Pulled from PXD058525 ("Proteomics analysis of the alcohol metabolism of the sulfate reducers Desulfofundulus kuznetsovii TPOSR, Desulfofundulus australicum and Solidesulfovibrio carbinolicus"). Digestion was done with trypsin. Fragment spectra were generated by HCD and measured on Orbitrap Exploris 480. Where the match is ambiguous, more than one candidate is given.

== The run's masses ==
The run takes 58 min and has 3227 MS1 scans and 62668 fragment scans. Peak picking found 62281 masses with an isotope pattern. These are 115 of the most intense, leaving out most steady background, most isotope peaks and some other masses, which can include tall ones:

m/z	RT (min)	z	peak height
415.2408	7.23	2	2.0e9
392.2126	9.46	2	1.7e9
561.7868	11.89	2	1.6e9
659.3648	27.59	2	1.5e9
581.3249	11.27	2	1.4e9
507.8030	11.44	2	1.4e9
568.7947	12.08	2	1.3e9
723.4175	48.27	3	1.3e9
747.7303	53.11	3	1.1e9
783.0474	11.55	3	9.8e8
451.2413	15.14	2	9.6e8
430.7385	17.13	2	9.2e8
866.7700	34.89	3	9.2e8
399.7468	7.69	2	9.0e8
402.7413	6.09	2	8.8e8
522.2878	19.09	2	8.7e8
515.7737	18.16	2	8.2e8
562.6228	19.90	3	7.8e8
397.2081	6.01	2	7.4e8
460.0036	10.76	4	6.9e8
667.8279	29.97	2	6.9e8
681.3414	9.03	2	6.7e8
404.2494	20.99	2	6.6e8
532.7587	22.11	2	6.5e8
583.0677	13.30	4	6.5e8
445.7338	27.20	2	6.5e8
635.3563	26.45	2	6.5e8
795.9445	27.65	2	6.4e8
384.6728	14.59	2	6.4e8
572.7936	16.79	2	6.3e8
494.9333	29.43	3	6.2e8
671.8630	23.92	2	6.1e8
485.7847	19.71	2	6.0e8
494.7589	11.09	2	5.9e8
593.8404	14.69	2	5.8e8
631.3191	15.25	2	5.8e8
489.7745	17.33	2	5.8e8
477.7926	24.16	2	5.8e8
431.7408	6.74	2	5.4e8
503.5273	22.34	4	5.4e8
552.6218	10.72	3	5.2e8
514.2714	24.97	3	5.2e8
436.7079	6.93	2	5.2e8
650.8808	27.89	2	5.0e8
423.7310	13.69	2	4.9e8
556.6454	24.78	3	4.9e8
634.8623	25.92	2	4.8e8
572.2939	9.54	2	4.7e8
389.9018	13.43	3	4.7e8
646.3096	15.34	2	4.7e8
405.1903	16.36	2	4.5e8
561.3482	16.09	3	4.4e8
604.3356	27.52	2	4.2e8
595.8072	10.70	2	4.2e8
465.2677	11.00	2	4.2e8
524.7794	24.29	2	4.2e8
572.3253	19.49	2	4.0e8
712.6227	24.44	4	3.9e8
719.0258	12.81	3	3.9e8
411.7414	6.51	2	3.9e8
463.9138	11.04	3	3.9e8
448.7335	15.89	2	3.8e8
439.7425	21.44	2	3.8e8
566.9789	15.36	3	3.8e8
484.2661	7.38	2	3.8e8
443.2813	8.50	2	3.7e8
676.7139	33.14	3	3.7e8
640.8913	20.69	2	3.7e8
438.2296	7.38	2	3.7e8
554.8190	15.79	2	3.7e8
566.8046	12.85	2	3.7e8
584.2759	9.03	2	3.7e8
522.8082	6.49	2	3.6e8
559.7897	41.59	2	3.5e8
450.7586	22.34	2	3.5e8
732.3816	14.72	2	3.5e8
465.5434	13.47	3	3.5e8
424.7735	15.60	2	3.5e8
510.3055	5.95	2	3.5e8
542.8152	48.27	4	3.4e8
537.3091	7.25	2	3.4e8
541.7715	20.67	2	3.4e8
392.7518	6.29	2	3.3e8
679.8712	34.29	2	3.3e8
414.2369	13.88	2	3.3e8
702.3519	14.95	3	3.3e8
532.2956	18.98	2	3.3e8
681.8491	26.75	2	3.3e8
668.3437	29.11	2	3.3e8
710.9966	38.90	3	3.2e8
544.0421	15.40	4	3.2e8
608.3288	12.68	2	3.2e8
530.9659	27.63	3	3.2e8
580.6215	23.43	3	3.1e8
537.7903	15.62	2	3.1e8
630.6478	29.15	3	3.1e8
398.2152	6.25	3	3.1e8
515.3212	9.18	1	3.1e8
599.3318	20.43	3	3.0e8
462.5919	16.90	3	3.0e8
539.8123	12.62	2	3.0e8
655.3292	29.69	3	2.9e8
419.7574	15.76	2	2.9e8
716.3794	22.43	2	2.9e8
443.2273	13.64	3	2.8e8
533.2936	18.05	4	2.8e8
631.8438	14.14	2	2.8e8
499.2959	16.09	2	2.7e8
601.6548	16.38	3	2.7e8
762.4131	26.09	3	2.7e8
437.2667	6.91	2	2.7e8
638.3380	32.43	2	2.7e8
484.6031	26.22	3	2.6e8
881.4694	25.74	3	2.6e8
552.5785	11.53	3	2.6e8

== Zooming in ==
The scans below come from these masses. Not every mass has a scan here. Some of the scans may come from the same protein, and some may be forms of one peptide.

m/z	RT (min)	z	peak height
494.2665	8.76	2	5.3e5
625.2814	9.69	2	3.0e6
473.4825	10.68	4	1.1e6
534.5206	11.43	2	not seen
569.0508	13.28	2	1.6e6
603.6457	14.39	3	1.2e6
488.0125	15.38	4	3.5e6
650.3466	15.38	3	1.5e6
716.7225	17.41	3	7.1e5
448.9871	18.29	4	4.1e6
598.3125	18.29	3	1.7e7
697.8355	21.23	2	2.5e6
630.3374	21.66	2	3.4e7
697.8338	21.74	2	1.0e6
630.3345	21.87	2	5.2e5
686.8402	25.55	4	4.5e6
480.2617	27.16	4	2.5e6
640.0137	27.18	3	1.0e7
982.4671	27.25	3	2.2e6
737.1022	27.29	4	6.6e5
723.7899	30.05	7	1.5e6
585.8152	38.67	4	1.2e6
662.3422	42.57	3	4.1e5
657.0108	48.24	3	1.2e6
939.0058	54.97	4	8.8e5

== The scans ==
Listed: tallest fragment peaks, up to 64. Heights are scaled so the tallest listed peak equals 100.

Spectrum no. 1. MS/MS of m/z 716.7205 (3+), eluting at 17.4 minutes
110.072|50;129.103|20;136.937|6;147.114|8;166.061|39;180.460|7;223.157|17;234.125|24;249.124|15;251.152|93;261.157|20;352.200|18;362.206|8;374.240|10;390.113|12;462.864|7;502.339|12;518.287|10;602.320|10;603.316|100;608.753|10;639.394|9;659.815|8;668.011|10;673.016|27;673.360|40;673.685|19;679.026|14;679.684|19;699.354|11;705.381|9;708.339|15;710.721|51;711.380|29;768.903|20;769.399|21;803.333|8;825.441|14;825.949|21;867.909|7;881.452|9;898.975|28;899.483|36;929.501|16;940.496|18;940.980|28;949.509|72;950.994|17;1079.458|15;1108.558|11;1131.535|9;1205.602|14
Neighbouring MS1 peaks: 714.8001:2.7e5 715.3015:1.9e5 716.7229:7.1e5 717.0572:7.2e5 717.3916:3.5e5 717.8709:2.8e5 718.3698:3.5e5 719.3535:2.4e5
Putative IDs: {"IHTFLATSELHMQHKLNK": 0.99}
From: 2-isopropylmalate synthase (leuA, A0A4P6HM07, Solidesulfovibrio carbinolicus)
Interpreted peaks:
| m/z | ion |
|---|---|
| 110.07 | imm H |
| 129.10 | y(1)-H2O |
| 147.11 | y(1) |
| 223.16 | a(2) |
| 249.12 | int(TF) |
| 251.15 | b(2) |
| 261.16 | y(2) |
| 352.20 | b(3) |
| 374.24 | y(3) |
| 502.34 | y(4) |
| 518.29 | y(8)(2+) |
| 639.39 | y(5) |
| 679.03 | y(17)(3+) |
| 710.72 | p-H2O(3+) |
| 768.90 | y(13)(2+) |
| 769.40 | y(13)(2+)+i |
| 825.44 | y(14)(2+) |
| 825.95 | y(14)(2+)+i |
| 881.45 | y(7)-NH3 |
| 898.98 | y(15)(2+) |
| 899.48 | y(15)(2+)+i |
| 940.50 | y(16)-H2O(2+) |
| 940.98 | y(16)-NH3(2+) |
| 949.51 | y(16)(2+) |

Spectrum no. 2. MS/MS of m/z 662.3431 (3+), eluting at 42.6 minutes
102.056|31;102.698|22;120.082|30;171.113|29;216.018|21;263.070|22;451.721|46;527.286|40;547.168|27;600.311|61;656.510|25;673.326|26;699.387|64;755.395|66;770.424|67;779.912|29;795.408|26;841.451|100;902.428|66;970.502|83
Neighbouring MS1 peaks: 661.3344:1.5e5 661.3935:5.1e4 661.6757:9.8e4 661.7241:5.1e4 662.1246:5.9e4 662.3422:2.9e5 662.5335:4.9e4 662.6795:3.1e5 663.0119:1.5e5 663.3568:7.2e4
Putative IDs: {"TPTQVLDM[+15.9949]IEAAVSHAASK": 0.98}
From: 2-isopropylmalate synthase (leuA, A0A4P6HM07, Solidesulfovibrio carbinolicus)
Interpreted peaks:
| m/z | ion |
|---|---|
| 102.06 | imm E |
| 171.11 | a(2) |
| 263.07 | int(DM[+15.9949]) |
| 527.29 | b(5) |
| 600.31 | y(6) |
| 673.33 | y(13)(2+) |
| 699.39 | y(7) |
| 755.40 | b(7) |
| 770.42 | y(8) |
| 841.45 | y(9) |
| 902.43 | b(8) |
| 970.50 | y(10) |

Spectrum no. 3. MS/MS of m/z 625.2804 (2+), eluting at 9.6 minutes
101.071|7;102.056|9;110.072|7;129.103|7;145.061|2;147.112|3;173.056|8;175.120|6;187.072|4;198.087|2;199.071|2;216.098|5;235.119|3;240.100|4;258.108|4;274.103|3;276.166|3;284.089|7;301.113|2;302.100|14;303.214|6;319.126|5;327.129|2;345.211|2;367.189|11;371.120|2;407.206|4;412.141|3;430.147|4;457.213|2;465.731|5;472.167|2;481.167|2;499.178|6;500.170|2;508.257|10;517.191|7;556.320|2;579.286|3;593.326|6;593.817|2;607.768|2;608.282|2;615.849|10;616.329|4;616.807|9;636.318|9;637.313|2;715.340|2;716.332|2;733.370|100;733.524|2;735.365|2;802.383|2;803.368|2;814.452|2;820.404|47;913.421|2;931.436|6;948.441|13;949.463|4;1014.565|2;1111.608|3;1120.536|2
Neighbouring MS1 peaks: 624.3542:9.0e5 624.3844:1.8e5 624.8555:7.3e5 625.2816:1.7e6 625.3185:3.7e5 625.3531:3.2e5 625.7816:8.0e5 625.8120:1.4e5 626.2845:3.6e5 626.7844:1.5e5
Putative IDs: {"DGEQSPGATMTR": 0.99}
From: 2-isopropylmalate synthase (leuA, A0A4P6HM07, Solidesulfovibrio carbinolicus)
Interpreted peaks:
| m/z | ion |
|---|---|
| 101.07 | imm Q |
| 102.06 | imm E |
| 145.06 | a(2) |
| 173.06 | b(2) |
| 175.12 | y(1) |
| 187.07 | int(GE) |
| 198.09 | int(QS-H2O) |
| 216.10 | int(QS) |
| 240.10 | int(EQ-H2O) |
| 258.11 | int(EQ) |
| 274.10 | a(3) |
| 276.17 | y(2) |
| 284.09 | b(3)-H2O |
| 302.10 | b(3) |
| 367.19 | y(7)(2+) |
| 407.21 | y(3) |
| 465.73 | y(9)-H2O(2+) |
| 499.18 | b(5)-H2O |
| 500.17 | b(5)-NH3 |
| 508.26 | y(4) |
| 517.19 | b(5) |
| 636.32 | y(6) |
| 733.37 | y(7) |
| 802.38 | y(8)-H2O |
| 803.37 | y(8)-NH3 |
| 820.40 | y(8) |
| 931.44 | y(9)-NH3 |

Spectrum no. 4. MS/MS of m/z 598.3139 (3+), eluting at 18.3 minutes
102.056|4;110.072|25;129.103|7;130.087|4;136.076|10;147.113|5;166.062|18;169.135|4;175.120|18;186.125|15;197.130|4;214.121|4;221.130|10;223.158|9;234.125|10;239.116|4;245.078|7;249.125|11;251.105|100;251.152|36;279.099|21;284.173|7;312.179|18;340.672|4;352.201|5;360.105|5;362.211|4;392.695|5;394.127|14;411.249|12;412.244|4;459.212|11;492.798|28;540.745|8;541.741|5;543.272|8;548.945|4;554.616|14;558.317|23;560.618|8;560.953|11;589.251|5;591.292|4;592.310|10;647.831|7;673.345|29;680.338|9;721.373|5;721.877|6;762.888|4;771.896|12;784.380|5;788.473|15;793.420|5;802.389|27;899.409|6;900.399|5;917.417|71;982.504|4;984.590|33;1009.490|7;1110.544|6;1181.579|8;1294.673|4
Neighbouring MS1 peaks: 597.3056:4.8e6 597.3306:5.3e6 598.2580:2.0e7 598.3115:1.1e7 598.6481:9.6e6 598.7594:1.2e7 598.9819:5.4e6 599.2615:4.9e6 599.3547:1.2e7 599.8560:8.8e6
Compared with scan 1, the neutral mass is about 355.22 Da lighter. The peaks in common include that scan's b(2), b(3) and y(1). Moved by the same mass, divided by the ion's charge: that scan's y(5) to 284.17 (y(2) here), y(8)(2+) to 340.67 (y(5)(2+) here), y(13)(2+) to 591.29 (y(10)(2+) here), y(14)(2+) to 647.83 (y(11)(2+) here), y(15)(2+) to 721.37 (y(12)(2+) here).
Putative IDs: {"IHTFLATSELHMQHK": 0.99}
From: 2-isopropylmalate synthase (leuA, A0A4P6HM07, Solidesulfovibrio carbinolicus)
Interpreted peaks:
| m/z | ion |
|---|---|
| 102.06 | imm E |
| 110.07 | imm H |
| 129.10 | y(1)-H2O |
| 130.09 | y(1)-NH3 |
| 147.11 | y(1) |
| 223.16 | a(2) |
| 251.15 | b(2) |
| 284.17 | y(2) |
| 340.67 | y(5)(2+) |
| 352.20 | b(3) |
| 362.21 | int(TFL) |
| 543.27 | y(4) |
| 560.62 | y(14)(3+) |
| 560.95 | y(14)(3+)+i |
| 591.29 | y(10)(2+) |
| 592.31 | p-H2O(3+) |
| 647.83 | y(11)(2+) |
| 680.34 | y(5) |
| 721.37 | y(12)(2+) |
| 721.88 | y(12)(2+)+i |
| 762.89 | y(13)-H2O(2+) |
| 771.90 | y(13)(2+) |
| 793.42 | y(6) |
| 982.50 | b(9)-H2O |
| 1009.49 | y(8) |
| 1110.54 | y(9) |
| 1181.58 | y(10) |
| 1294.67 | y(11) |
Looks chimeric with: DYDEDFVHR (2+, m/z 598.26): y(1) 175.12, b(2) 279.10, y(2) 312.18, b(3) 394.13, y(3) 411.25, y(4) 558.32, y(5) 673.35, y(6) 802.39, y(7) 917.42

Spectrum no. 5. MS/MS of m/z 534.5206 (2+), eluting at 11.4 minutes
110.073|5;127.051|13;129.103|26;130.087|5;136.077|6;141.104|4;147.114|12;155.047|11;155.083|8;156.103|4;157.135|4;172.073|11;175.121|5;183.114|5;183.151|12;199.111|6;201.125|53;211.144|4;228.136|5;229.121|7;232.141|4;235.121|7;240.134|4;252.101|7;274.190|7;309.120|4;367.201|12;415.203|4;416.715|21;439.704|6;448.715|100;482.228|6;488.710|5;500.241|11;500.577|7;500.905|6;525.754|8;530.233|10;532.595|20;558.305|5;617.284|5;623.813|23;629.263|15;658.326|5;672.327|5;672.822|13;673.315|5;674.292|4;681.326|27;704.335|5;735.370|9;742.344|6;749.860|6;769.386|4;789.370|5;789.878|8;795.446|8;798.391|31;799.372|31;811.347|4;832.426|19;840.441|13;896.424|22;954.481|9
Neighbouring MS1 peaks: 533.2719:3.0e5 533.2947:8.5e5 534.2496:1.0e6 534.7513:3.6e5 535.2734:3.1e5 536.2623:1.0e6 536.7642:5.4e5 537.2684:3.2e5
Putative IDs: no confident match

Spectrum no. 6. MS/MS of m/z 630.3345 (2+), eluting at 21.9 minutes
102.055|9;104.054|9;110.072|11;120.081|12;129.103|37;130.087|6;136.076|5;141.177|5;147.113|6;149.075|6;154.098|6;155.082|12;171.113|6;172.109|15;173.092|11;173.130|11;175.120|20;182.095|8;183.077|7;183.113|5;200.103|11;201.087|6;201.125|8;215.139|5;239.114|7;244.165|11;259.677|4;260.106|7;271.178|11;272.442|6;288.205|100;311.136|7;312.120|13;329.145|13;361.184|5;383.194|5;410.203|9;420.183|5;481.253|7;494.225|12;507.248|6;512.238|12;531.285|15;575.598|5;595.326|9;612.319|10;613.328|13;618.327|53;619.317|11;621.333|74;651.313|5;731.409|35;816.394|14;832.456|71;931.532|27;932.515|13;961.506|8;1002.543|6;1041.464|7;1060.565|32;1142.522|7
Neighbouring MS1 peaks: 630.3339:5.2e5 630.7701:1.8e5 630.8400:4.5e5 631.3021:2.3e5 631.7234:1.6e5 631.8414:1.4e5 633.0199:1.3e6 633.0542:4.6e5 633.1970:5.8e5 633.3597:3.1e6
Putative IDs: {"QAEVTLSGIGER": 0.99}
From: 2-isopropylmalate synthase (leuA, A0A4P6HM07, Solidesulfovibrio carbinolicus)
Interpreted peaks:
| m/z | ion |
|---|---|
| 102.06 | imm E |
| 171.11 | int(GI) |
| 172.11 | a(2) |
| 173.09 | int(AE-CO) |
| 173.13 | int(VT-CO) |
| 175.12 | y(1) |
| 182.10 | b(2)-H2O |
| 183.08 | b(2)-NH3 |
| 183.11 | int(VT-H2O) |
| 200.10 | b(2) |
| 201.09 | int(AE) |
| 201.13 | int(VT) |
| 215.14 | int(TL) |
| 311.14 | b(3)-H2O |
| 312.12 | b(3)-NH3 |
| 329.15 | b(3) |
| 361.18 | y(3) |
| 410.20 | b(4)-H2O |
| 512.24 | b(5)-NH3 |
| 531.29 | y(5) |
| 618.33 | y(6) |
| 621.33 | p-H2O(2+) |
| 731.41 | y(7) |
| 832.46 | y(8) |
| 931.53 | y(9) |
| 1060.57 | y(10) |

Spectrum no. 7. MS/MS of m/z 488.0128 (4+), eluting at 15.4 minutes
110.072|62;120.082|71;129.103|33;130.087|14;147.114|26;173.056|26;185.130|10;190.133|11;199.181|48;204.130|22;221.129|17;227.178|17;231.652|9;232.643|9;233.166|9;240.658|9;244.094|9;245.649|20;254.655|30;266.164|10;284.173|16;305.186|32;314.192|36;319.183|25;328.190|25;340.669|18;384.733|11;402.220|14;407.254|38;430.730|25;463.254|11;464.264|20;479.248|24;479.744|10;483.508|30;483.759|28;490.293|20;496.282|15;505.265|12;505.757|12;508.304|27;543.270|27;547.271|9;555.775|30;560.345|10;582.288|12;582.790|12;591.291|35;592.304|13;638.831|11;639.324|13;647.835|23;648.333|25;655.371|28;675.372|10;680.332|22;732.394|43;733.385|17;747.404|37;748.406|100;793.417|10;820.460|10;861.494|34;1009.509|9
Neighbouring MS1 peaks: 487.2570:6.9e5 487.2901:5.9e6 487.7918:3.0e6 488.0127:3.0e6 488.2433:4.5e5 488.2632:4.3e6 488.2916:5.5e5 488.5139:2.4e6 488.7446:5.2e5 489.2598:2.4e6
Relative to scan 4, the neutral mass is about 156.10 Da heavier. The peaks in common include scan 4's y(1), y(2), y(4), y(5), y(5)(2+), y(6), y(10)(2+) and y(11)(2+). Moved by the same mass: that scan's b(2) to 407.25 (b(3) here), b(3) to 508.30 (b(4) here).
Putative IDs: {"RIHTFLATSELHMQHK": 0.99}
From: 2-isopropylmalate synthase (leuA, A0A4P6HM07, Solidesulfovibrio carbinolicus)
Interpreted peaks:
| m/z | ion |
|---|---|
| 110.07 | imm H |
| 120.08 | imm F |
| 129.10 | y(1)-H2O |
| 130.09 | y(1)-NH3 |
| 147.11 | y(1) |
| 185.13 | int(LA) |
| 204.13 | b(3)(2+) |
| 245.65 | b(4)-H2O(2+) |
| 254.66 | b(4)(2+) |
| 266.16 | y(2)-H2O |
| 284.17 | y(2) |
| 319.18 | b(5)-H2O(2+) |
| 328.19 | b(5)(2+) |
| 340.67 | y(5)(2+) |
| 384.73 | b(6)(2+) |
| 407.25 | b(3) |
| 483.51 | p-H2O(4+) |
| 483.76 | p-NH3(4+) |
| 490.29 | b(4)-H2O |
| 508.30 | b(4) |
| 543.27 | y(4) |
| 555.78 | y(9)(2+) |
| 582.29 | y(10)-H2O(2+) |
| 582.79 | y(10)-H2O(2+)+i |
| 591.29 | y(10)(2+) |
| 638.83 | y(11)-H2O(2+) |
| 639.32 | y(11)-NH3(2+) |
| 647.84 | y(11)(2+) |
| 648.33 | y(11)(2+)+i |
| 655.37 | b(5) |
| 680.33 | y(5) |
| 793.42 | y(6) |

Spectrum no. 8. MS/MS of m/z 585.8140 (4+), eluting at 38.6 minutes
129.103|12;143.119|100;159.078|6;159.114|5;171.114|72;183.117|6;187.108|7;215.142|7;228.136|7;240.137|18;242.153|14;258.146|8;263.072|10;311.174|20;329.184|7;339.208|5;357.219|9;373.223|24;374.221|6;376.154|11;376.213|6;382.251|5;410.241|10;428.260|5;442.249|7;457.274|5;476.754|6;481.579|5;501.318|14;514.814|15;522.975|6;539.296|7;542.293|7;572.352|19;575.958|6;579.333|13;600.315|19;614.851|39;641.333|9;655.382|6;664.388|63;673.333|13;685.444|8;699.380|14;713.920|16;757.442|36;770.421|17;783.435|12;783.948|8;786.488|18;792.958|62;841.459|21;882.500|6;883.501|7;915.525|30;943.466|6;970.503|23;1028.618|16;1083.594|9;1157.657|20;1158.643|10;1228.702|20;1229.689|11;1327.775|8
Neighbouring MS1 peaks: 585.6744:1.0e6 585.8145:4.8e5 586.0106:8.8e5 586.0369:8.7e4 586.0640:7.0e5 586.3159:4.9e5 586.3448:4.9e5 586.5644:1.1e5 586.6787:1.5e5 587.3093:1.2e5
Relative to scan 2, this peptide measures about 355.22 Da heavier. The peaks in common include that scan's y(6), y(7), y(8), y(9), y(10) and y(13)(2+). Moved by the same mass: that scan's b(5) to 882.50 (b(8) here).
Putative IDs: {"LNKTPTQVLDM[+15.9949]IEAAVSHAASK": 0.98}
From: 2-isopropylmalate synthase (leuA, A0A4P6HM07, Solidesulfovibrio carbinolicus)
Interpreted peaks:
| m/z | ion |
|---|---|
| 129.10 | y(1)-H2O |
| 228.14 | b(2) |
| 339.21 | b(3)-NH3 |
| 376.21 | y(4) |
| 457.27 | b(4) |
| 476.75 | y(10)-H2O(2+) |
| 542.29 | y(11)(2+) |
| 600.32 | y(6) |
| 641.33 | y(13)-CH4SO(2+) |
| 655.38 | b(6) |
| 673.33 | y(13)(2+) |
| 699.38 | y(7) |
| 770.42 | y(8) |
| 783.44 | b(7) |
| 841.46 | y(9) |
| 882.50 | b(8) |
| 883.50 | b(8)+i |
| 970.50 | y(10) |
| 1083.59 | y(11) |
Looks chimeric with: AVASVVAELETLAKPTR (3+, m/z 585.68): b(2) 171.11, b(3) 242.15, b(4) 329.18, y(3) 373.22, y(4) 501.32, y(5) 572.35, y(6) 685.44, y(7) 786.49, y(9) 1028.62, y(10) 1157.66, y(11) 1228.70, y(12) 1327.78

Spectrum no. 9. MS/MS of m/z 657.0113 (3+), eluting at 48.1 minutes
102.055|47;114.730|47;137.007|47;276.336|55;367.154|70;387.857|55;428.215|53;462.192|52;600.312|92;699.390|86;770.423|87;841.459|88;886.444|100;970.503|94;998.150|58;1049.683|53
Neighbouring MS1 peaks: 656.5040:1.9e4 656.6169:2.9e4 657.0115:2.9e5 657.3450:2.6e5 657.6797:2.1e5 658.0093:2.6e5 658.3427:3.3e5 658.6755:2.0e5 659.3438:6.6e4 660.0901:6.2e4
Against scan 2, this peptide measures about 16.00 Da lighter. Recurring here: that scan's y(6), y(7), y(8), y(9) and y(10). Moved by the same mass: scan 2's b(8) to 886.44.
Putative IDs: {"TPTQVLDMIEAAVSHAASK": 0.90}
From: 2-isopropylmalate synthase (leuA, A0A4P6HM07, Solidesulfovibrio carbinolicus)
Interpreted peaks:
| m/z | ion |
|---|---|
| 102.06 | imm E |
| 428.22 | b(4) |
| 600.31 | y(6) |
| 699.39 | y(7) |
| 770.42 | y(8) |
| 841.46 | y(9) |
| 886.44 | b(8) |
| 970.50 | y(10) |

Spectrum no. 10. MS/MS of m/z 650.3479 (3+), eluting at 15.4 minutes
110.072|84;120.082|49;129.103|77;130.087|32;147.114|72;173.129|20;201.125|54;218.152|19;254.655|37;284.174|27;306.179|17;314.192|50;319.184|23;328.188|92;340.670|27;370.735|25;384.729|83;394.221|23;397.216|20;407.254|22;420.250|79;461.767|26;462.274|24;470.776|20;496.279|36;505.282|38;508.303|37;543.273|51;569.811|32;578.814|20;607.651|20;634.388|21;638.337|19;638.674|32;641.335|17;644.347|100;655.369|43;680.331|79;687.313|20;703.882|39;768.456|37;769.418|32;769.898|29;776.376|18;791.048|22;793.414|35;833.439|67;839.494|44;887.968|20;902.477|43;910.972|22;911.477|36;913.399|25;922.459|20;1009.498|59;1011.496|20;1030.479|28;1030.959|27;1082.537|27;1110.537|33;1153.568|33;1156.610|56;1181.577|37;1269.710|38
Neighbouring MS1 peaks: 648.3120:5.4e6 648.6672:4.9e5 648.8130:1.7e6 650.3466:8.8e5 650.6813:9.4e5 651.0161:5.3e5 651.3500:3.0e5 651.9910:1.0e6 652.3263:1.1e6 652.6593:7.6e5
The same neutral mass as scan 7, in a different charge state and at about the same time. Shared peaks include that scan's b(5)(2+), b(6)(2+), y(1), y(2), y(4), y(5), y(5)(2+) and y(6).
Putative IDs: {"RIHTFLATSELHMQHK": 0.99}
From: 2-isopropylmalate synthase (leuA, A0A4P6HM07, Solidesulfovibrio carbinolicus)
Interpreted peaks:
| m/z | ion |
|---|---|
| 110.07 | imm H |
| 120.08 | imm F |
| 129.10 | y(1)-H2O |
| 130.09 | y(1)-NH3 |
| 147.11 | y(1) |
| 254.66 | b(4)(2+) |
| 284.17 | y(2) |
| 319.18 | b(5)-H2O(2+) |
| 328.19 | b(5)(2+) |
| 340.67 | y(5)(2+) |
| 384.73 | b(6)(2+) |
| 394.22 | y(3)-H2O |
| 397.22 | y(6)(2+) |
| 407.25 | b(3) |
| 420.25 | b(7)(2+) |
| 461.77 | b(8)-H2O(2+) |
| 470.78 | b(8)(2+) |
| 505.28 | b(9)-H2O(2+) |
| 508.30 | b(4) |
| 543.27 | y(4) |
| 569.81 | b(10)-H2O(2+) |
| 578.81 | b(10)(2+) |
| 638.34 | b(5)-NH3 |
| 644.35 | p-H2O(3+) |
| 655.37 | b(5) |
| 680.33 | y(5) |
| 703.88 | b(12)(2+) |
| 768.46 | b(6) |
| 769.42 | b(13)(2+) |
| 793.41 | y(6) |
| 833.44 | b(14)(2+) |
| 839.49 | b(7) |
| 887.97 | y(15)-H2O(2+) |
| 922.46 | y(7) |
| 1009.50 | y(8) |
| 1110.54 | y(9) |
| 1156.61 | b(10) |
| 1181.58 | y(10) |
| 1269.71 | b(11) |

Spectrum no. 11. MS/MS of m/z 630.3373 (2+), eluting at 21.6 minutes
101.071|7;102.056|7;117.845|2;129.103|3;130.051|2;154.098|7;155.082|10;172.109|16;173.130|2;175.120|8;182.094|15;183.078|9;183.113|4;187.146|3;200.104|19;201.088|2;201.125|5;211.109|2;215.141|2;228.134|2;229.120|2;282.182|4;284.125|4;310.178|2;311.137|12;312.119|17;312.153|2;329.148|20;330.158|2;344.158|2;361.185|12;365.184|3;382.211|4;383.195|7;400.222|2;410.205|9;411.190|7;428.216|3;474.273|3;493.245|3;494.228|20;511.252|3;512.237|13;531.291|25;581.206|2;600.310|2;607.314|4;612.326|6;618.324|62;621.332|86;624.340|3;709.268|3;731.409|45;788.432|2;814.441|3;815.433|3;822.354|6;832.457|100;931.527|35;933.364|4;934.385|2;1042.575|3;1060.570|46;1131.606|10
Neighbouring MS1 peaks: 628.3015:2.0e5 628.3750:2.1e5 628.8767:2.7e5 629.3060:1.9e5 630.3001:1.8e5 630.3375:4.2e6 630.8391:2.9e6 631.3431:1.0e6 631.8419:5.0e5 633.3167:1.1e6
Same precursor as scan 6 and at about the same time. Recurring here: that scan's y(1), y(3), y(5), y(6), y(7), y(8), y(9) and y(10).
Putative IDs: {"QAEVTLSGIGER": 0.99}
From: 2-isopropylmalate synthase (leuA, A0A4P6HM07, Solidesulfovibrio carbinolicus)
Interpreted peaks:
| m/z | ion |
|---|---|
| 101.07 | a(1) |
| 102.06 | imm E |
| 172.11 | a(2) |
| 173.13 | int(VT-CO) |
| 175.12 | y(1) |
| 182.09 | b(2)-H2O |
| 183.08 | b(2)-NH3 |
| 183.11 | int(VT-H2O) |
| 187.15 | int(TL-CO) |
| 200.10 | b(2) |
| 201.09 | int(AE) |
| 201.13 | int(VT) |
| 211.11 | int(EV-H2O) |
| 215.14 | int(TL) |
| 228.13 | int(GIG) |
| 229.12 | int(EV) |
| 311.14 | b(3)-H2O |
| 312.12 | b(3)-NH3 |
| 329.15 | b(3) |
| 344.16 | y(3)-NH3 |
| 361.19 | y(3) |
| 400.22 | a(4) |
| 410.21 | b(4)-H2O |
| 411.19 | b(4)-NH3 |
| 428.22 | b(4) |
| 474.27 | y(4) |
| 511.25 | b(5)-H2O |
| 512.24 | b(5)-NH3 |
| 531.29 | y(5) |
| 600.31 | y(6)-H2O |
| 618.32 | y(6) |
| 621.33 | p-H2O(2+) |
| 624.34 | b(6)-H2O |
| 731.41 | y(7) |
| 814.44 | y(8)-H2O |
| 815.43 | y(8)-NH3 |
| 832.46 | y(8) |
| 931.53 | y(9) |
| 1060.57 | y(10) |
| 1131.61 | y(11) |

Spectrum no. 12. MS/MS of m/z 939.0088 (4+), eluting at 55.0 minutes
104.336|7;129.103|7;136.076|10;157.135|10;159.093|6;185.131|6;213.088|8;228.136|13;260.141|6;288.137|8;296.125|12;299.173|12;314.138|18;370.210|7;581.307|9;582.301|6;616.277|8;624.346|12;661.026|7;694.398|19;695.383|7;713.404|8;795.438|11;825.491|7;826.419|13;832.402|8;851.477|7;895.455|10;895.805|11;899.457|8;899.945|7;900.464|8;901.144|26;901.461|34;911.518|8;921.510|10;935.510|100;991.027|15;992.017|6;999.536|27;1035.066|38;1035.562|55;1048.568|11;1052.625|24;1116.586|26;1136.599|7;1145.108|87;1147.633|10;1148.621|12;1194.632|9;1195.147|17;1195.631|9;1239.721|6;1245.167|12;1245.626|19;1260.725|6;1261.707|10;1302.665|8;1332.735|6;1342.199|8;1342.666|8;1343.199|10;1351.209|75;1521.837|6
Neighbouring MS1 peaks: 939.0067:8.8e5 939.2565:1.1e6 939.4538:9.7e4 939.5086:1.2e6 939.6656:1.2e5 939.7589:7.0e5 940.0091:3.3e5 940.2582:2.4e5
Putative IDs: {"AINAGATILNIPDTVGYAQPAEFADLIRHLMTTVR": 0.90}
From: 2-isopropylmalate synthase (leuA, A0A4P6HM07, Solidesulfovibrio carbinolicus)
Interpreted peaks:
| m/z | ion |
|---|---|
| 136.08 | imm Y |
| 157.14 | a(2) |
| 185.13 | b(2) |
| 213.09 | int(PD) |
| 228.14 | int(IN) |
| 296.13 | int(PDT-H2O) |
| 299.17 | b(3) |
| 314.14 | int(PDT) |
| 370.21 | b(4) |
| 581.31 | b(7)-H2O |
| 582.30 | b(7)-NH3 |
| 694.40 | b(8)-H2O |
| 695.38 | b(8)-NH3 |
| 713.40 | y(12)(2+) |
| 825.49 | b(9) |
| 851.48 | y(14)(2+) |
| 901.14 | y(24)(3+) |
| 921.51 | b(10)-H2O |
| 935.51 | y(16)(2+) |
| 991.03 | y(17)-NH3(2+) |
| 999.54 | y(17)(2+) |
| 1035.07 | y(18)(2+) |
| 1035.56 | y(18)(2+)+i |
| 1052.63 | b(11) |
| 1116.59 | y(19)(2+) |
| 1136.60 | y(20)-NH3(2+) |
| 1145.11 | y(20)(2+) |
| 1194.63 | y(21)(2+) |
| 1239.72 | y(10) |
| 1245.17 | y(22)(2+) |
| 1302.67 | y(23)(2+) |
| 1342.20 | y(24)-H2O(2+) |
| 1342.67 | y(24)-NH3(2+) |
| 1351.21 | y(24)(2+) |
| 1521.84 | b(16) |

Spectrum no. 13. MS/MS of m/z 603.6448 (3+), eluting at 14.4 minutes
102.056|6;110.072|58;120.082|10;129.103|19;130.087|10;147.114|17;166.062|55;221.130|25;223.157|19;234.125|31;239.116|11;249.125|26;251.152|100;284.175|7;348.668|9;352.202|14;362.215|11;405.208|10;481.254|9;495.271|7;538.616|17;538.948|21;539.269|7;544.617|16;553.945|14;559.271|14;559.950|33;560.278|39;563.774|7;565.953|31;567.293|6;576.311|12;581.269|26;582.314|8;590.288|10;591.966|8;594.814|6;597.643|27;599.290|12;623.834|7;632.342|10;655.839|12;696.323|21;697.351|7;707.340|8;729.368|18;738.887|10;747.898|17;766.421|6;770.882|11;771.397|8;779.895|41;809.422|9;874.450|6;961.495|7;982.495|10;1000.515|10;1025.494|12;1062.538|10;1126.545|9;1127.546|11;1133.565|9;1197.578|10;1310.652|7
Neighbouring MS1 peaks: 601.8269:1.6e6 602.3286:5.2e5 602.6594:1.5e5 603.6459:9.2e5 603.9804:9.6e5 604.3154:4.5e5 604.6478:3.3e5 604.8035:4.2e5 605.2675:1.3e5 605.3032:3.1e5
Relative to scan 4, this peptide measures about 15.99 Da heavier. Recurring here: that scan's b(2), b(3), y(1) and y(2). Shifted by that mass, divided by the ion's charge: scan 4's y(4) to 559.27, y(5) to 696.32, y(5)(2+) to 348.67, y(6) to 809.42, y(8) to 1025.49.
Putative IDs: {"IHTFLATSELHM[+15.9949]QHK": 0.99}
From: 2-isopropylmalate synthase (leuA, A0A4P6HM07, Solidesulfovibrio carbinolicus)
Interpreted peaks:
| m/z | ion |
|---|---|
| 102.06 | imm E |
| 110.07 | imm H |
| 120.08 | imm F |
| 129.10 | y(1)-H2O |
| 130.09 | y(1)-NH3 |
| 147.11 | y(1) |
| 221.13 | int(TF-CO) |
| 223.16 | a(2) |
| 239.12 | int(HT) |
| 249.13 | int(TF) |
| 251.15 | b(2) |
| 284.18 | y(2) |
| 348.67 | y(5)(2+) |
| 352.20 | b(3) |
| 405.21 | y(6)(2+) |
| 481.25 | b(4)-H2O |
| 495.27 | y(4)-CH4SO |
| 559.27 | y(4) |
| 563.77 | y(9)(2+) |
| 565.95 | y(14)(3+) |
| 567.29 | y(10)-CH4SO(2+) |
| 582.31 | p-CH4SO(3+) |
| 590.29 | y(10)-H2O(2+) |
| 597.64 | p-H2O(3+) |
| 599.29 | y(10)(2+) |
| 623.83 | y(11)-CH4SO(2+) |
| 655.84 | y(11)(2+) |
| 696.32 | y(5) |
| 729.37 | y(12)(2+) |
| 747.90 | y(13)-CH4SO(2+) |
| 766.42 | b(7)-H2O |
| 770.88 | y(13)-H2O(2+) |
| 779.90 | y(13)(2+) |
| 809.42 | y(6) |
| 961.50 | y(8)-CH4SO |
| 982.50 | b(9)-H2O |
| 1000.52 | b(9) |
| 1025.49 | y(8) |
| 1062.54 | y(9)-CH4SO |
| 1126.55 | y(9) |
| 1127.55 | y(9)+i |
| 1197.58 | y(10) |
| 1310.65 | y(11) |

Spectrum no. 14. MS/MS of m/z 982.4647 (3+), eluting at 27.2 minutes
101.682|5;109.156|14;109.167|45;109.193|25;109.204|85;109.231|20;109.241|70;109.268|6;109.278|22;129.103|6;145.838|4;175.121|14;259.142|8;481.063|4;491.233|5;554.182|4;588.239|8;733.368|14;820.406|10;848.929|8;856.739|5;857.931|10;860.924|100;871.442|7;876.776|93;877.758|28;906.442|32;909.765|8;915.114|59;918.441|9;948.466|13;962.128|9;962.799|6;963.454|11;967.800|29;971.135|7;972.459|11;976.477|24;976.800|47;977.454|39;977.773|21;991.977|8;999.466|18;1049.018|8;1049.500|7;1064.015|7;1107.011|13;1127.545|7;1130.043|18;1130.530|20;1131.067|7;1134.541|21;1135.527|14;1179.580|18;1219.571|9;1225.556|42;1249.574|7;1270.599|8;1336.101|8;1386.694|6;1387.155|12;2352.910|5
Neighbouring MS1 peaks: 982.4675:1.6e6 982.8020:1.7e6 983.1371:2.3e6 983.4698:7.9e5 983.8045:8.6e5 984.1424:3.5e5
Against scan 3, this peptide measures about 1695.83 Da heavier. Shared peaks include scan 3's y(1), y(7) and y(8).
Putative IDs: {"SDDNRVYIFDTTLRDGEQSPGATMTR": 0.90}
From: 2-isopropylmalate synthase (leuA, A0A4P6HM07, Solidesulfovibrio carbinolicus)
Interpreted peaks:
| m/z | ion |
|---|---|
| 175.12 | y(1) |
| 259.14 | y(2)-NH3 |
| 491.23 | y(4)-NH3 |
| 588.24 | b(5) |
| 733.37 | y(7) |
| 820.41 | y(8) |
| 848.93 | b(14)(2+) |
| 860.92 | y(16)(2+) |
| 876.78 | y(23)(3+) |
| 906.44 | b(15)(2+) |
| 915.11 | y(24)(3+) |
| 918.44 | y(17)(2+) |
| 948.47 | y(9) |
| 963.45 | b(8) |
| 976.48 | p-H2O(3+) |
| 976.80 | p-NH3(3+) |
| 991.98 | y(18)(2+) |
| 999.47 | b(17)(2+) |
| 1107.01 | b(19)(2+) |
| 1130.04 | y(20)(2+) |
| 1134.54 | y(11) |
| 1179.58 | y(21)(2+) |
| 1219.57 | b(22)(2+) |
| 1225.56 | b(10) |
| 1249.57 | y(12) |

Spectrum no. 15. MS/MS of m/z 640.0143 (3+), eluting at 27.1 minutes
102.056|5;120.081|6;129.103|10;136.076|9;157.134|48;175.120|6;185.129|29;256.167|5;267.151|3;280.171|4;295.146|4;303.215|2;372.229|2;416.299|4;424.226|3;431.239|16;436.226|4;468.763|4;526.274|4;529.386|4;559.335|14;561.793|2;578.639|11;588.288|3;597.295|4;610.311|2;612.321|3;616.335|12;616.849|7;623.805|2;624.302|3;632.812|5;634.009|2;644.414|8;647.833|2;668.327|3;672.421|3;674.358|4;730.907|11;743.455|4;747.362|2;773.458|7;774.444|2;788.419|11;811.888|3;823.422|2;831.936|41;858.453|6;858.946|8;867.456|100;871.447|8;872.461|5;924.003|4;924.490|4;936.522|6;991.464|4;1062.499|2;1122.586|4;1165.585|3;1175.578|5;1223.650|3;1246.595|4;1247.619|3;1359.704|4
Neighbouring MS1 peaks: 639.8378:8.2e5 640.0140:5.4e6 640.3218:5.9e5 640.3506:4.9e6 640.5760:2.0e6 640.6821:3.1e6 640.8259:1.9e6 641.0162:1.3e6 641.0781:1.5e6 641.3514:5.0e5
Putative IDs: {"ALASDIDRGFEAIKGAQR": 0.99}
From: 2-isopropylmalate synthase (leuA, A0A4P6HM07, Solidesulfovibrio carbinolicus)
Interpreted peaks:
| m/z | ion |
|---|---|
| 102.06 | imm E |
| 120.08 | imm F |
| 157.13 | a(2) |
| 175.12 | y(1) |
| 185.13 | b(2) |
| 256.17 | b(3) |
| 280.17 | y(5)(2+) |
| 372.23 | y(7)(2+) |
| 431.24 | y(4) |
| 559.34 | y(5) |
| 578.64 | y(16)(3+) |
| 588.29 | b(11)(2+) |
| 616.34 | y(17)(3+) |
| 616.85 | y(11)(2+) |
| 623.81 | b(12)(2+) |
| 634.01 | p-H2O(3+) |
| 668.33 | b(7)-H2O |
| 672.42 | y(6) |
| 674.36 | y(12)(2+) |
| 730.91 | y(13)(2+) |
| 743.46 | y(7) |
| 788.42 | y(14)(2+) |
| 823.42 | y(15)-NH3(2+) |
| 831.94 | y(15)(2+) |
| 858.45 | y(16)-H2O(2+) |
| 858.95 | y(16)-NH3(2+) |
| 867.46 | y(16)(2+) |
| 872.46 | b(17)(2+) |
| 924.00 | y(17)(2+) |
| 1175.58 | b(11) |
| 1359.70 | b(13) |

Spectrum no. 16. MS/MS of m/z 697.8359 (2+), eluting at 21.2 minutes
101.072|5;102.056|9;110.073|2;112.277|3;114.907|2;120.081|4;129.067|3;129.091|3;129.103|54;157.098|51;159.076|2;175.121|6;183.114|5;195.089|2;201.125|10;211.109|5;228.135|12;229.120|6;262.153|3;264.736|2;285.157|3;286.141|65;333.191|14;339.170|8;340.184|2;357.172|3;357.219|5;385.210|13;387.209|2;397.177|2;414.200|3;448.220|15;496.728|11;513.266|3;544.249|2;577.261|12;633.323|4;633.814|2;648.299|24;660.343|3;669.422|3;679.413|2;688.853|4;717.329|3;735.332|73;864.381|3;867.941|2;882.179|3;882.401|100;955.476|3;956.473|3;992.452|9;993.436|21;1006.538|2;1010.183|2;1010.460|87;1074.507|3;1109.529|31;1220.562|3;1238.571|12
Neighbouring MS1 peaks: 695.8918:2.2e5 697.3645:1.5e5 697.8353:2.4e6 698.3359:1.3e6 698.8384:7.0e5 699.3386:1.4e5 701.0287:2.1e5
Putative IDs: {"GVEVQFSAEDASR": 0.99}
From: 2-isopropylmalate synthase (leuA, A0A4P6HM07, Solidesulfovibrio carbinolicus)
Interpreted peaks:
| m/z | ion |
|---|---|
| 101.07 | imm Q |
| 102.06 | imm E |
| 120.08 | imm F |
| 129.10 | a(2) |
| 157.10 | b(2) |
| 159.08 | int(SA) |
| 175.12 | y(1) |
| 201.13 | int(VE-CO) |
| 211.11 | int(VE-H2O) |
| 228.14 | int(VQ) |
| 229.12 | int(VE) |
| 262.15 | y(2) |
| 286.14 | b(3) |
| 333.19 | y(3) |
| 385.21 | b(4) |
| 448.22 | y(4) |
| 496.73 | y(9)-H2O(2+) |
| 513.27 | b(5) |
| 577.26 | y(5) |
| 648.30 | y(6) |
| 660.34 | b(6) |
| 735.33 | y(7) |
| 882.40 | y(8) |
| 992.45 | y(9)-H2O |
| 993.44 | y(9)-NH3 |
| 1010.46 | y(9) |
| 1109.53 | y(10) |
| 1220.56 | b(12) |
| 1238.57 | y(11) |

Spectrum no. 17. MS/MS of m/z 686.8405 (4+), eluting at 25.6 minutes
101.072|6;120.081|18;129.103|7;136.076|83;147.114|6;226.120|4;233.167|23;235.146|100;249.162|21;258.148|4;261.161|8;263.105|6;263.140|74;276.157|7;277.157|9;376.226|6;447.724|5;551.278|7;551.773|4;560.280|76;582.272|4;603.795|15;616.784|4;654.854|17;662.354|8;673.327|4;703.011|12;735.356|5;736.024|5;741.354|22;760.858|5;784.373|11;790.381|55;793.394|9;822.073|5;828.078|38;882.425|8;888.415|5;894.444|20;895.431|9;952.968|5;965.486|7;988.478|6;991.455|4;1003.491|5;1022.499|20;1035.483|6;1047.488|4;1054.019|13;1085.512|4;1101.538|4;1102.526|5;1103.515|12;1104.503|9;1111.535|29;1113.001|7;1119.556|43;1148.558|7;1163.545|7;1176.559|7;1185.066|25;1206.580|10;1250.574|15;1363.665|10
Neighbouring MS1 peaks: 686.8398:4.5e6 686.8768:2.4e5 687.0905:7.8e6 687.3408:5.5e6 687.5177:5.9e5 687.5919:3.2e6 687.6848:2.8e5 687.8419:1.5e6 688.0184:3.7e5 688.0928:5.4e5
Putative IDs: {"VYIFDTTLRDGEQSPGATMTREEK": 0.99}
From: 2-isopropylmalate synthase (leuA, A0A4P6HM07, Solidesulfovibrio carbinolicus)
Interpreted peaks:
| m/z | ion |
|---|---|
| 101.07 | imm Q |
| 120.08 | imm F |
| 129.10 | y(1)-H2O |
| 136.08 | imm Y |
| 147.11 | y(1) |
| 226.12 | int(PGA) |
| 233.17 | int(IF-CO) |
| 235.15 | a(2) |
| 249.16 | int(YI-CO) |
| 258.15 | y(2)-H2O |
| 261.16 | int(IF) |
| 263.11 | int(FD) |
| 263.14 | b(2) |
| 276.16 | y(2) |
| 277.16 | int(YI) |
| 376.23 | b(3) |
| 447.72 | y(7)(2+) |
| 551.28 | y(10)-H2O(2+) |
| 551.77 | y(10)-NH3(2+) |
| 560.28 | y(10)(2+) |
| 603.80 | y(11)(2+) |
| 662.35 | y(5) |
| 703.01 | y(19)(3+) |
| 741.35 | y(20)(3+) |
| 760.86 | y(14)(2+) |
| 790.38 | y(21)(3+) |
| 793.39 | y(6) |
| 828.08 | y(22)(3+) |
| 882.43 | y(23)(3+) |
| 894.44 | y(7) |
| 952.97 | y(17)(2+) |
| 965.49 | y(8) |
| 1003.49 | y(18)(2+) |
| 1022.50 | y(9) |
| 1054.02 | y(19)(2+) |
| 1101.54 | y(10)-H2O |
| 1102.53 | y(10)-NH3 |
| 1111.54 | y(20)(2+) |
| 1119.56 | y(10) |
| 1176.56 | y(21)-NH3(2+) |
| 1185.07 | y(21)(2+) |
| 1206.58 | y(11) |

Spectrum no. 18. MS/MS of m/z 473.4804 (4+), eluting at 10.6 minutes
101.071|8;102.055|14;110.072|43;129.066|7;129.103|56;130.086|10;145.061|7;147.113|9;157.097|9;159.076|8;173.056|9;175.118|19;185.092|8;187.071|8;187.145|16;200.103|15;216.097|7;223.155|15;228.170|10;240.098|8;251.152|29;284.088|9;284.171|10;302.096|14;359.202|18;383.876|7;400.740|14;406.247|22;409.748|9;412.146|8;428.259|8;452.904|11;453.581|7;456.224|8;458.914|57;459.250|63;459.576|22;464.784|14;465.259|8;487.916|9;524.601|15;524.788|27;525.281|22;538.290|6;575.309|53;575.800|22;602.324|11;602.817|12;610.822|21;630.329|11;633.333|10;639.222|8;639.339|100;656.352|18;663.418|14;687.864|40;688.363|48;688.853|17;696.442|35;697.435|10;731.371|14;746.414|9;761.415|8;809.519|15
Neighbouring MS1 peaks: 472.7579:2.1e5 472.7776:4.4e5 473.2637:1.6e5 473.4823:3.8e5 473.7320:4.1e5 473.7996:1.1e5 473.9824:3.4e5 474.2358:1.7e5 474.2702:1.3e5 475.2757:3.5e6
Relative to scan 3, the neutral mass is about 641.35 Da heavier. The peaks in common include that scan's b(2), b(3) and y(1). Shifted by that mass, divided by the ion's charge: that scan's y(7)(2+) to 687.86 (y(12)(2+) here).
Putative IDs: {"DGEQSPGATMTREEKVR": 0.90}
From: 2-isopropylmalate synthase (leuA, A0A4P6HM07, Solidesulfovibrio carbinolicus)
Interpreted peaks:
| m/z | ion |
|---|---|
| 101.07 | imm Q |
| 102.06 | imm E |
| 145.06 | a(2) |
| 173.06 | b(2) |
| 175.12 | y(1) |
| 284.09 | b(3)-H2O |
| 302.10 | b(3) |
| 383.88 | y(9)(3+) |
| 412.15 | b(4)-H2O |
| 458.91 | y(12)(3+) |
| 459.25 | y(12)(3+)+i |
| 487.92 | y(13)(3+) |
| 524.79 | y(8)(2+) |
| 575.31 | y(9)(2+) |
| 610.82 | y(10)(2+) |
| 630.33 | y(11)-H2O(2+) |
| 639.34 | y(11)(2+) |
| 687.86 | y(12)(2+) |
| 688.36 | y(12)(2+)+i |
| 731.37 | y(13)(2+) |

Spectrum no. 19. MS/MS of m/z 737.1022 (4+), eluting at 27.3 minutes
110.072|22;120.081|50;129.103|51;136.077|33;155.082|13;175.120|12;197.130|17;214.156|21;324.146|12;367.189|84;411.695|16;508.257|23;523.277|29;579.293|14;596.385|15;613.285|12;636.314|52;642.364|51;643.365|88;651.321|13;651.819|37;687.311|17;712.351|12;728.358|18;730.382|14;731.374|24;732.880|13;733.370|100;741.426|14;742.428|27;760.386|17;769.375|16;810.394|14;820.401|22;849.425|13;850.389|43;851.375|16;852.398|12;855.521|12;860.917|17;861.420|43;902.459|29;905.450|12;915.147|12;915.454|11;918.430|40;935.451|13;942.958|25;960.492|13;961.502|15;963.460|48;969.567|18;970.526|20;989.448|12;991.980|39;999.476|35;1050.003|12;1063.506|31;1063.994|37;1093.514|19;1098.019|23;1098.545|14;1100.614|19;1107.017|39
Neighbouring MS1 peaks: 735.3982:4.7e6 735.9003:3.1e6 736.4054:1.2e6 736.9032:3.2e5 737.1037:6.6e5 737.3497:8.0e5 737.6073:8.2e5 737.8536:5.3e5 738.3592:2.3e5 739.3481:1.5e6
Same neutral mass as scan 14, in a different charge state and at about the same time. Recurring here: that scan's b(17)(2+), b(19)(2+), y(1), y(7), y(8), y(16)(2+), y(17)(2+) and y(18)(2+).
Putative IDs: {"SDDNRVYIFDTTLRDGEQSPGATMTR": 0.90}
From: 2-isopropylmalate synthase (leuA, A0A4P6HM07, Solidesulfovibrio carbinolicus)
Interpreted peaks:
| m/z | ion |
|---|---|
| 120.08 | imm F |
| 136.08 | imm Y |
| 155.08 | int(PG) |
| 175.12 | y(1) |
| 367.19 | y(7)(2+) |
| 508.26 | y(4) |
| 579.29 | y(5) |
| 613.29 | b(10)(2+) |
| 636.31 | y(6) |
| 687.31 | b(6) |
| 733.37 | y(7) |
| 810.39 | y(15)(2+) |
| 820.40 | y(8) |
| 850.39 | b(7) |
| 852.40 | y(16)-NH3(2+) |
| 860.92 | y(16)(2+) |
| 918.43 | y(17)(2+) |
| 963.46 | b(8) |
| 991.98 | y(18)(2+) |
| 999.48 | b(17)(2+) |
| 1063.51 | b(18)(2+) |
| 1093.51 | b(9)-NH3 |
| 1098.02 | b(19)-H2O(2+) |
| 1107.02 | b(19)(2+) |

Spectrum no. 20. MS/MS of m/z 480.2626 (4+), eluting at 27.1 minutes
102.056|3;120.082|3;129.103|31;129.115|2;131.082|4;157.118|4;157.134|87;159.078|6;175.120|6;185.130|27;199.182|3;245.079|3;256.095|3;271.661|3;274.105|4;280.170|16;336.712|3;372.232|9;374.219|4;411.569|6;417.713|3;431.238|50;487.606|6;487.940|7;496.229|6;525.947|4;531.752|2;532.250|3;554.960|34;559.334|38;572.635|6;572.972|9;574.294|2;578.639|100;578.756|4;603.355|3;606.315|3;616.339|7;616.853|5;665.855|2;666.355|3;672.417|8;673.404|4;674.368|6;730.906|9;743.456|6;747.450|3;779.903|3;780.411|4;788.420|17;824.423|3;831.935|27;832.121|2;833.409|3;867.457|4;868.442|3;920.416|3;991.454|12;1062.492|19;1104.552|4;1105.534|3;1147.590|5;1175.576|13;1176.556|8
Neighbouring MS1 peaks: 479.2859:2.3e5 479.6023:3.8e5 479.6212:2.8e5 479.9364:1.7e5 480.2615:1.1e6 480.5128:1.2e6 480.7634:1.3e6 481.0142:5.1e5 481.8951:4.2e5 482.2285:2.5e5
The same neutral mass as scan 15, at another charge and at about the same time. Shared peaks include that scan's y(11)(2+), y(12)(2+), y(13)(2+), y(14)(2+), y(15)(2+), y(16)(2+), y(16)(3+) and y(17)(3+).
Putative IDs: {"ALASDIDRGFEAIKGAQR": 0.99}
From: 2-isopropylmalate synthase (leuA, A0A4P6HM07, Solidesulfovibrio carbinolicus)
Interpreted peaks:
| m/z | ion |
|---|---|
| 102.06 | imm E |
| 120.08 | imm F |
| 129.12 | imm R |
| 131.08 | int(AS-CO) |
| 157.13 | a(2) |
| 159.08 | int(AS) |
| 175.12 | y(1) |
| 185.13 | b(2) |
| 256.10 | int(ASD-H2O) |
| 271.66 | y(5)-NH3(2+) |
| 274.11 | int(ASD) |
| 280.17 | y(5)(2+) |
| 336.71 | y(6)(2+) |
| 372.23 | y(7)(2+) |
| 374.22 | y(3) |
| 411.57 | y(11)(3+) |
| 431.24 | y(4) |
| 487.61 | y(13)(3+) |
| 487.94 | y(13)(3+)+i |
| 525.95 | y(14)(3+) |
| 554.96 | y(15)(3+) |
| 559.33 | y(5) |
| 578.64 | y(16)(3+) |
| 616.34 | y(17)(3+) |
| 616.85 | y(11)(2+) |
| 665.86 | y(12)-NH3(2+) |
| 666.36 | y(12)-NH3(2+)+i |
| 672.42 | y(6) |
| 674.37 | y(12)(2+) |
| 730.91 | y(13)(2+) |
| 743.46 | y(7) |
| 779.90 | y(14)-NH3(2+) |
| 780.41 | y(14)-NH3(2+)+i |
| 788.42 | y(14)(2+) |
| 824.42 | b(8)-H2O |
| 831.94 | y(15)(2+) |
| 867.46 | y(16)(2+) |
| 1175.58 | b(11) |

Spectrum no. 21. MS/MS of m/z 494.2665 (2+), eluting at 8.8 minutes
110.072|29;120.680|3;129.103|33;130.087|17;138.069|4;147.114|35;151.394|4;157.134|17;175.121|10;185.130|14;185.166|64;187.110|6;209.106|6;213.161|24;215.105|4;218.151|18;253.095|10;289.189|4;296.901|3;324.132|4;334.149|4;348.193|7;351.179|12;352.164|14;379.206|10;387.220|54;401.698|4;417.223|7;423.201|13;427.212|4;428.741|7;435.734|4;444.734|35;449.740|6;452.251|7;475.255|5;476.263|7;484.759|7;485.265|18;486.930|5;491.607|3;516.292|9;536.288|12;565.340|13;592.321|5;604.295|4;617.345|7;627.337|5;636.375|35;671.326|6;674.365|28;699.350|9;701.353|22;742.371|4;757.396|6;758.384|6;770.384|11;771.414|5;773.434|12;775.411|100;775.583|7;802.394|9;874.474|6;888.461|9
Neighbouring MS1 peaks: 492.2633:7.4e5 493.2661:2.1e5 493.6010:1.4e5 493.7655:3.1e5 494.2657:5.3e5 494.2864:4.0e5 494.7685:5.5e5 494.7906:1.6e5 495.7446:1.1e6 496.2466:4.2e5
Putative IDs: {"VDHALYAAK": 0.90}
From: diguanylate cyclase (C3Y92_13110, A0A4P6HLP1, Solidesulfovibrio carbinolicus)
Interpreted peaks:
| m/z | ion |
|---|---|
| 110.07 | imm H |
| 129.10 | y(1)-H2O |
| 130.09 | y(1)-NH3 |
| 147.11 | y(1) |
| 157.13 | int(AL-CO) |
| 185.13 | int(AL) |
| 187.11 | a(2) |
| 209.11 | int(HA) |
| 215.11 | b(2) |
| 218.15 | y(2) |
| 253.10 | int(DH) |
| 289.19 | y(3) |
| 324.13 | int(DHA) |
| 334.15 | b(3)-H2O |
| 348.19 | int(ALY) |
| 352.16 | b(3) |
| 387.22 | y(7)(2+) |
| 423.20 | b(4) |
| 435.73 | y(8)-H2O(2+) |
| 444.73 | y(8)(2+) |
| 452.25 | y(4) |
| 485.27 | p-H2O(2+) |
| 536.29 | b(5) |
| 565.34 | y(5) |
| 636.38 | y(6) |
| 699.35 | b(6) |
| 770.38 | b(7) |
| 773.43 | y(7) |
| 888.46 | y(8) |

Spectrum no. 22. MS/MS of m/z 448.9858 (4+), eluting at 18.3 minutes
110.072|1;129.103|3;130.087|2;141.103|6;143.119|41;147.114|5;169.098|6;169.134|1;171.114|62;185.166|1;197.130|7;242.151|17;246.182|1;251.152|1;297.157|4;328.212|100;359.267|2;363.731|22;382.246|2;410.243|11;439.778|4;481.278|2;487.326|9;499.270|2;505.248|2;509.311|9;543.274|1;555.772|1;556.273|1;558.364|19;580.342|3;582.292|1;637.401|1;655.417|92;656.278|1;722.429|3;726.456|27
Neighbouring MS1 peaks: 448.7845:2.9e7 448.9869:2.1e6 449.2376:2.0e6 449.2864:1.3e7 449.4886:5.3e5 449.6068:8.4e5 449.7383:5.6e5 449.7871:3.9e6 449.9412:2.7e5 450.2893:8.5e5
The same neutral mass as scan 4, at another charge and at about the same time. The peaks in common include that scan's b(2), y(1) and y(4).
Putative IDs: {"IHTFLATSELHMQHK": 0.90}
From: 2-isopropylmalate synthase (leuA, A0A4P6HM07, Solidesulfovibrio carbinolicus)
Interpreted peaks:
| m/z | ion |
|---|---|
| 110.07 | imm H |
| 129.10 | y(1)-H2O |
| 130.09 | y(1)-NH3 |
| 147.11 | y(1) |
| 251.15 | b(2) |
| 499.27 | b(4) |
| 505.25 | y(8)(2+) |
| 543.27 | y(4) |
| 555.77 | y(9)(2+) |
| 556.27 | y(9)(2+)+i |
| 582.29 | y(10)-H2O(2+) |
Looks chimeric with: GLAPAGALVK (2+, m/z 448.78): b(2) 171.11, b(3) 242.15, y(2) 246.18, y(3) 359.27, b(5) 410.24, y(5) 487.33, y(6) 558.36, y(7) 655.42, y(8) 726.46

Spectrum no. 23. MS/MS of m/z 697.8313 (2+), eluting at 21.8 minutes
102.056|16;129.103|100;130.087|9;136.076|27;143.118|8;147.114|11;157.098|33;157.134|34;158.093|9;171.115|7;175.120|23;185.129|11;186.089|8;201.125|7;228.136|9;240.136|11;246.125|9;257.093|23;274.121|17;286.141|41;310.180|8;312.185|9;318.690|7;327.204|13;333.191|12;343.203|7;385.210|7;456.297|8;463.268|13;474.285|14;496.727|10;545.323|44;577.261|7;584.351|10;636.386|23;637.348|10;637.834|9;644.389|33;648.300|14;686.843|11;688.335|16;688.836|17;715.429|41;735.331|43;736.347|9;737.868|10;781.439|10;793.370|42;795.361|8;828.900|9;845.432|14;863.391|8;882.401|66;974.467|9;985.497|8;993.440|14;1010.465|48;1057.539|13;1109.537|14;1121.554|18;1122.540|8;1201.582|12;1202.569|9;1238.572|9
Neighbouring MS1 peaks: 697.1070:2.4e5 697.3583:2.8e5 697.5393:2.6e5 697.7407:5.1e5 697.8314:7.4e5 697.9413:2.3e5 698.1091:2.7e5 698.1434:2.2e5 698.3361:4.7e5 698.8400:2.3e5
The same precursor as scan 16. Recurring here: that scan's y(3), y(5), y(6), y(7), y(8), y(9), y(10) and y(11).
Putative IDs: {"GVEVQFSAEDASR": 0.90}
From: 2-isopropylmalate synthase (leuA, A0A4P6HM07, Solidesulfovibrio carbinolicus)
Interpreted peaks:
| m/z | ion |
|---|---|
| 102.06 | imm E |
| 129.10 | a(2) |
| 157.10 | b(2) |
| 158.09 | y(1)-NH3 |
| 175.12 | y(1) |
| 228.14 | int(VQ) |
| 286.14 | b(3) |
| 333.19 | y(3) |
| 385.21 | b(4) |
| 496.73 | y(9)-H2O(2+) |
| 577.26 | y(5) |
| 648.30 | y(6) |
| 688.84 | p-H2O(2+) |
| 735.33 | y(7) |
| 882.40 | y(8) |
| 993.44 | y(9)-NH3 |
| 1010.47 | y(9) |
| 1109.54 | y(10) |
| 1238.57 | y(11) |

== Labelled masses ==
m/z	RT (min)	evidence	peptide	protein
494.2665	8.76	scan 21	VDHALYAAK	diguanylate cyclase (A0A4P6HLP1)
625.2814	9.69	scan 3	DGEQSPGATMTR	leuA
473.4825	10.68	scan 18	DGEQSPGATMTREEKVR	leuA
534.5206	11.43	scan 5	not assigned	-
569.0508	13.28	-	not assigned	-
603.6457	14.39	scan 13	IHTFLATSELHM[+15.9949]QHK	leuA
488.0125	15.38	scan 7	RIHTFLATSELHMQHK	leuA
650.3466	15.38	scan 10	RIHTFLATSELHMQHK	leuA
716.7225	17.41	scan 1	IHTFLATSELHMQHKLNK	leuA
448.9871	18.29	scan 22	IHTFLATSELHMQHK	leuA
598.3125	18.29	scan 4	IHTFLATSELHMQHK	leuA
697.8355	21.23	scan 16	GVEVQFSAEDASR	leuA
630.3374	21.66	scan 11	QAEVTLSGIGER	leuA
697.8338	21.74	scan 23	GVEVQFSAEDASR	leuA
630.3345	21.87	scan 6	QAEVTLSGIGER	leuA
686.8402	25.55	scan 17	VYIFDTTLRDGEQSPGATMTREEK	leuA
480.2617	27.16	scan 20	ALASDIDRGFEAIKGAQR	leuA
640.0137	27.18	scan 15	ALASDIDRGFEAIKGAQR	leuA
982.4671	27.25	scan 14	SDDNRVYIFDTTLRDGEQSPGATMTR	leuA
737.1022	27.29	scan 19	SDDNRVYIFDTTLRDGEQSPGATMTR	leuA
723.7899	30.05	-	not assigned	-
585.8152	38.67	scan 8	LNKTPTQVLDM[+15.9949]IEAAVSHAASK	leuA
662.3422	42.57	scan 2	TPTQVLDM[+15.9949]IEAAVSHAASK	leuA
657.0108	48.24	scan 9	TPTQVLDMIEAAVSHAASK	leuA
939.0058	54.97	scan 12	AINAGATILNIPDTVGYAQPAEFADLIRHLMTTVR	leuA

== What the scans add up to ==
- Scans 1, 2, 3, 4, 6, 7, 8, 9, 10, 11, 12, 13, 14, 15, 16, 17, 18, 19, 20, 22 and 23: 13 peptides of 2-isopropylmalate synthase (leuA, A0A4P6HM07, Solidesulfovibrio carbinolicus). These scans cover residues 2-32, 78-95, 97-147, 160-194 and 226-237 of its 513 residues.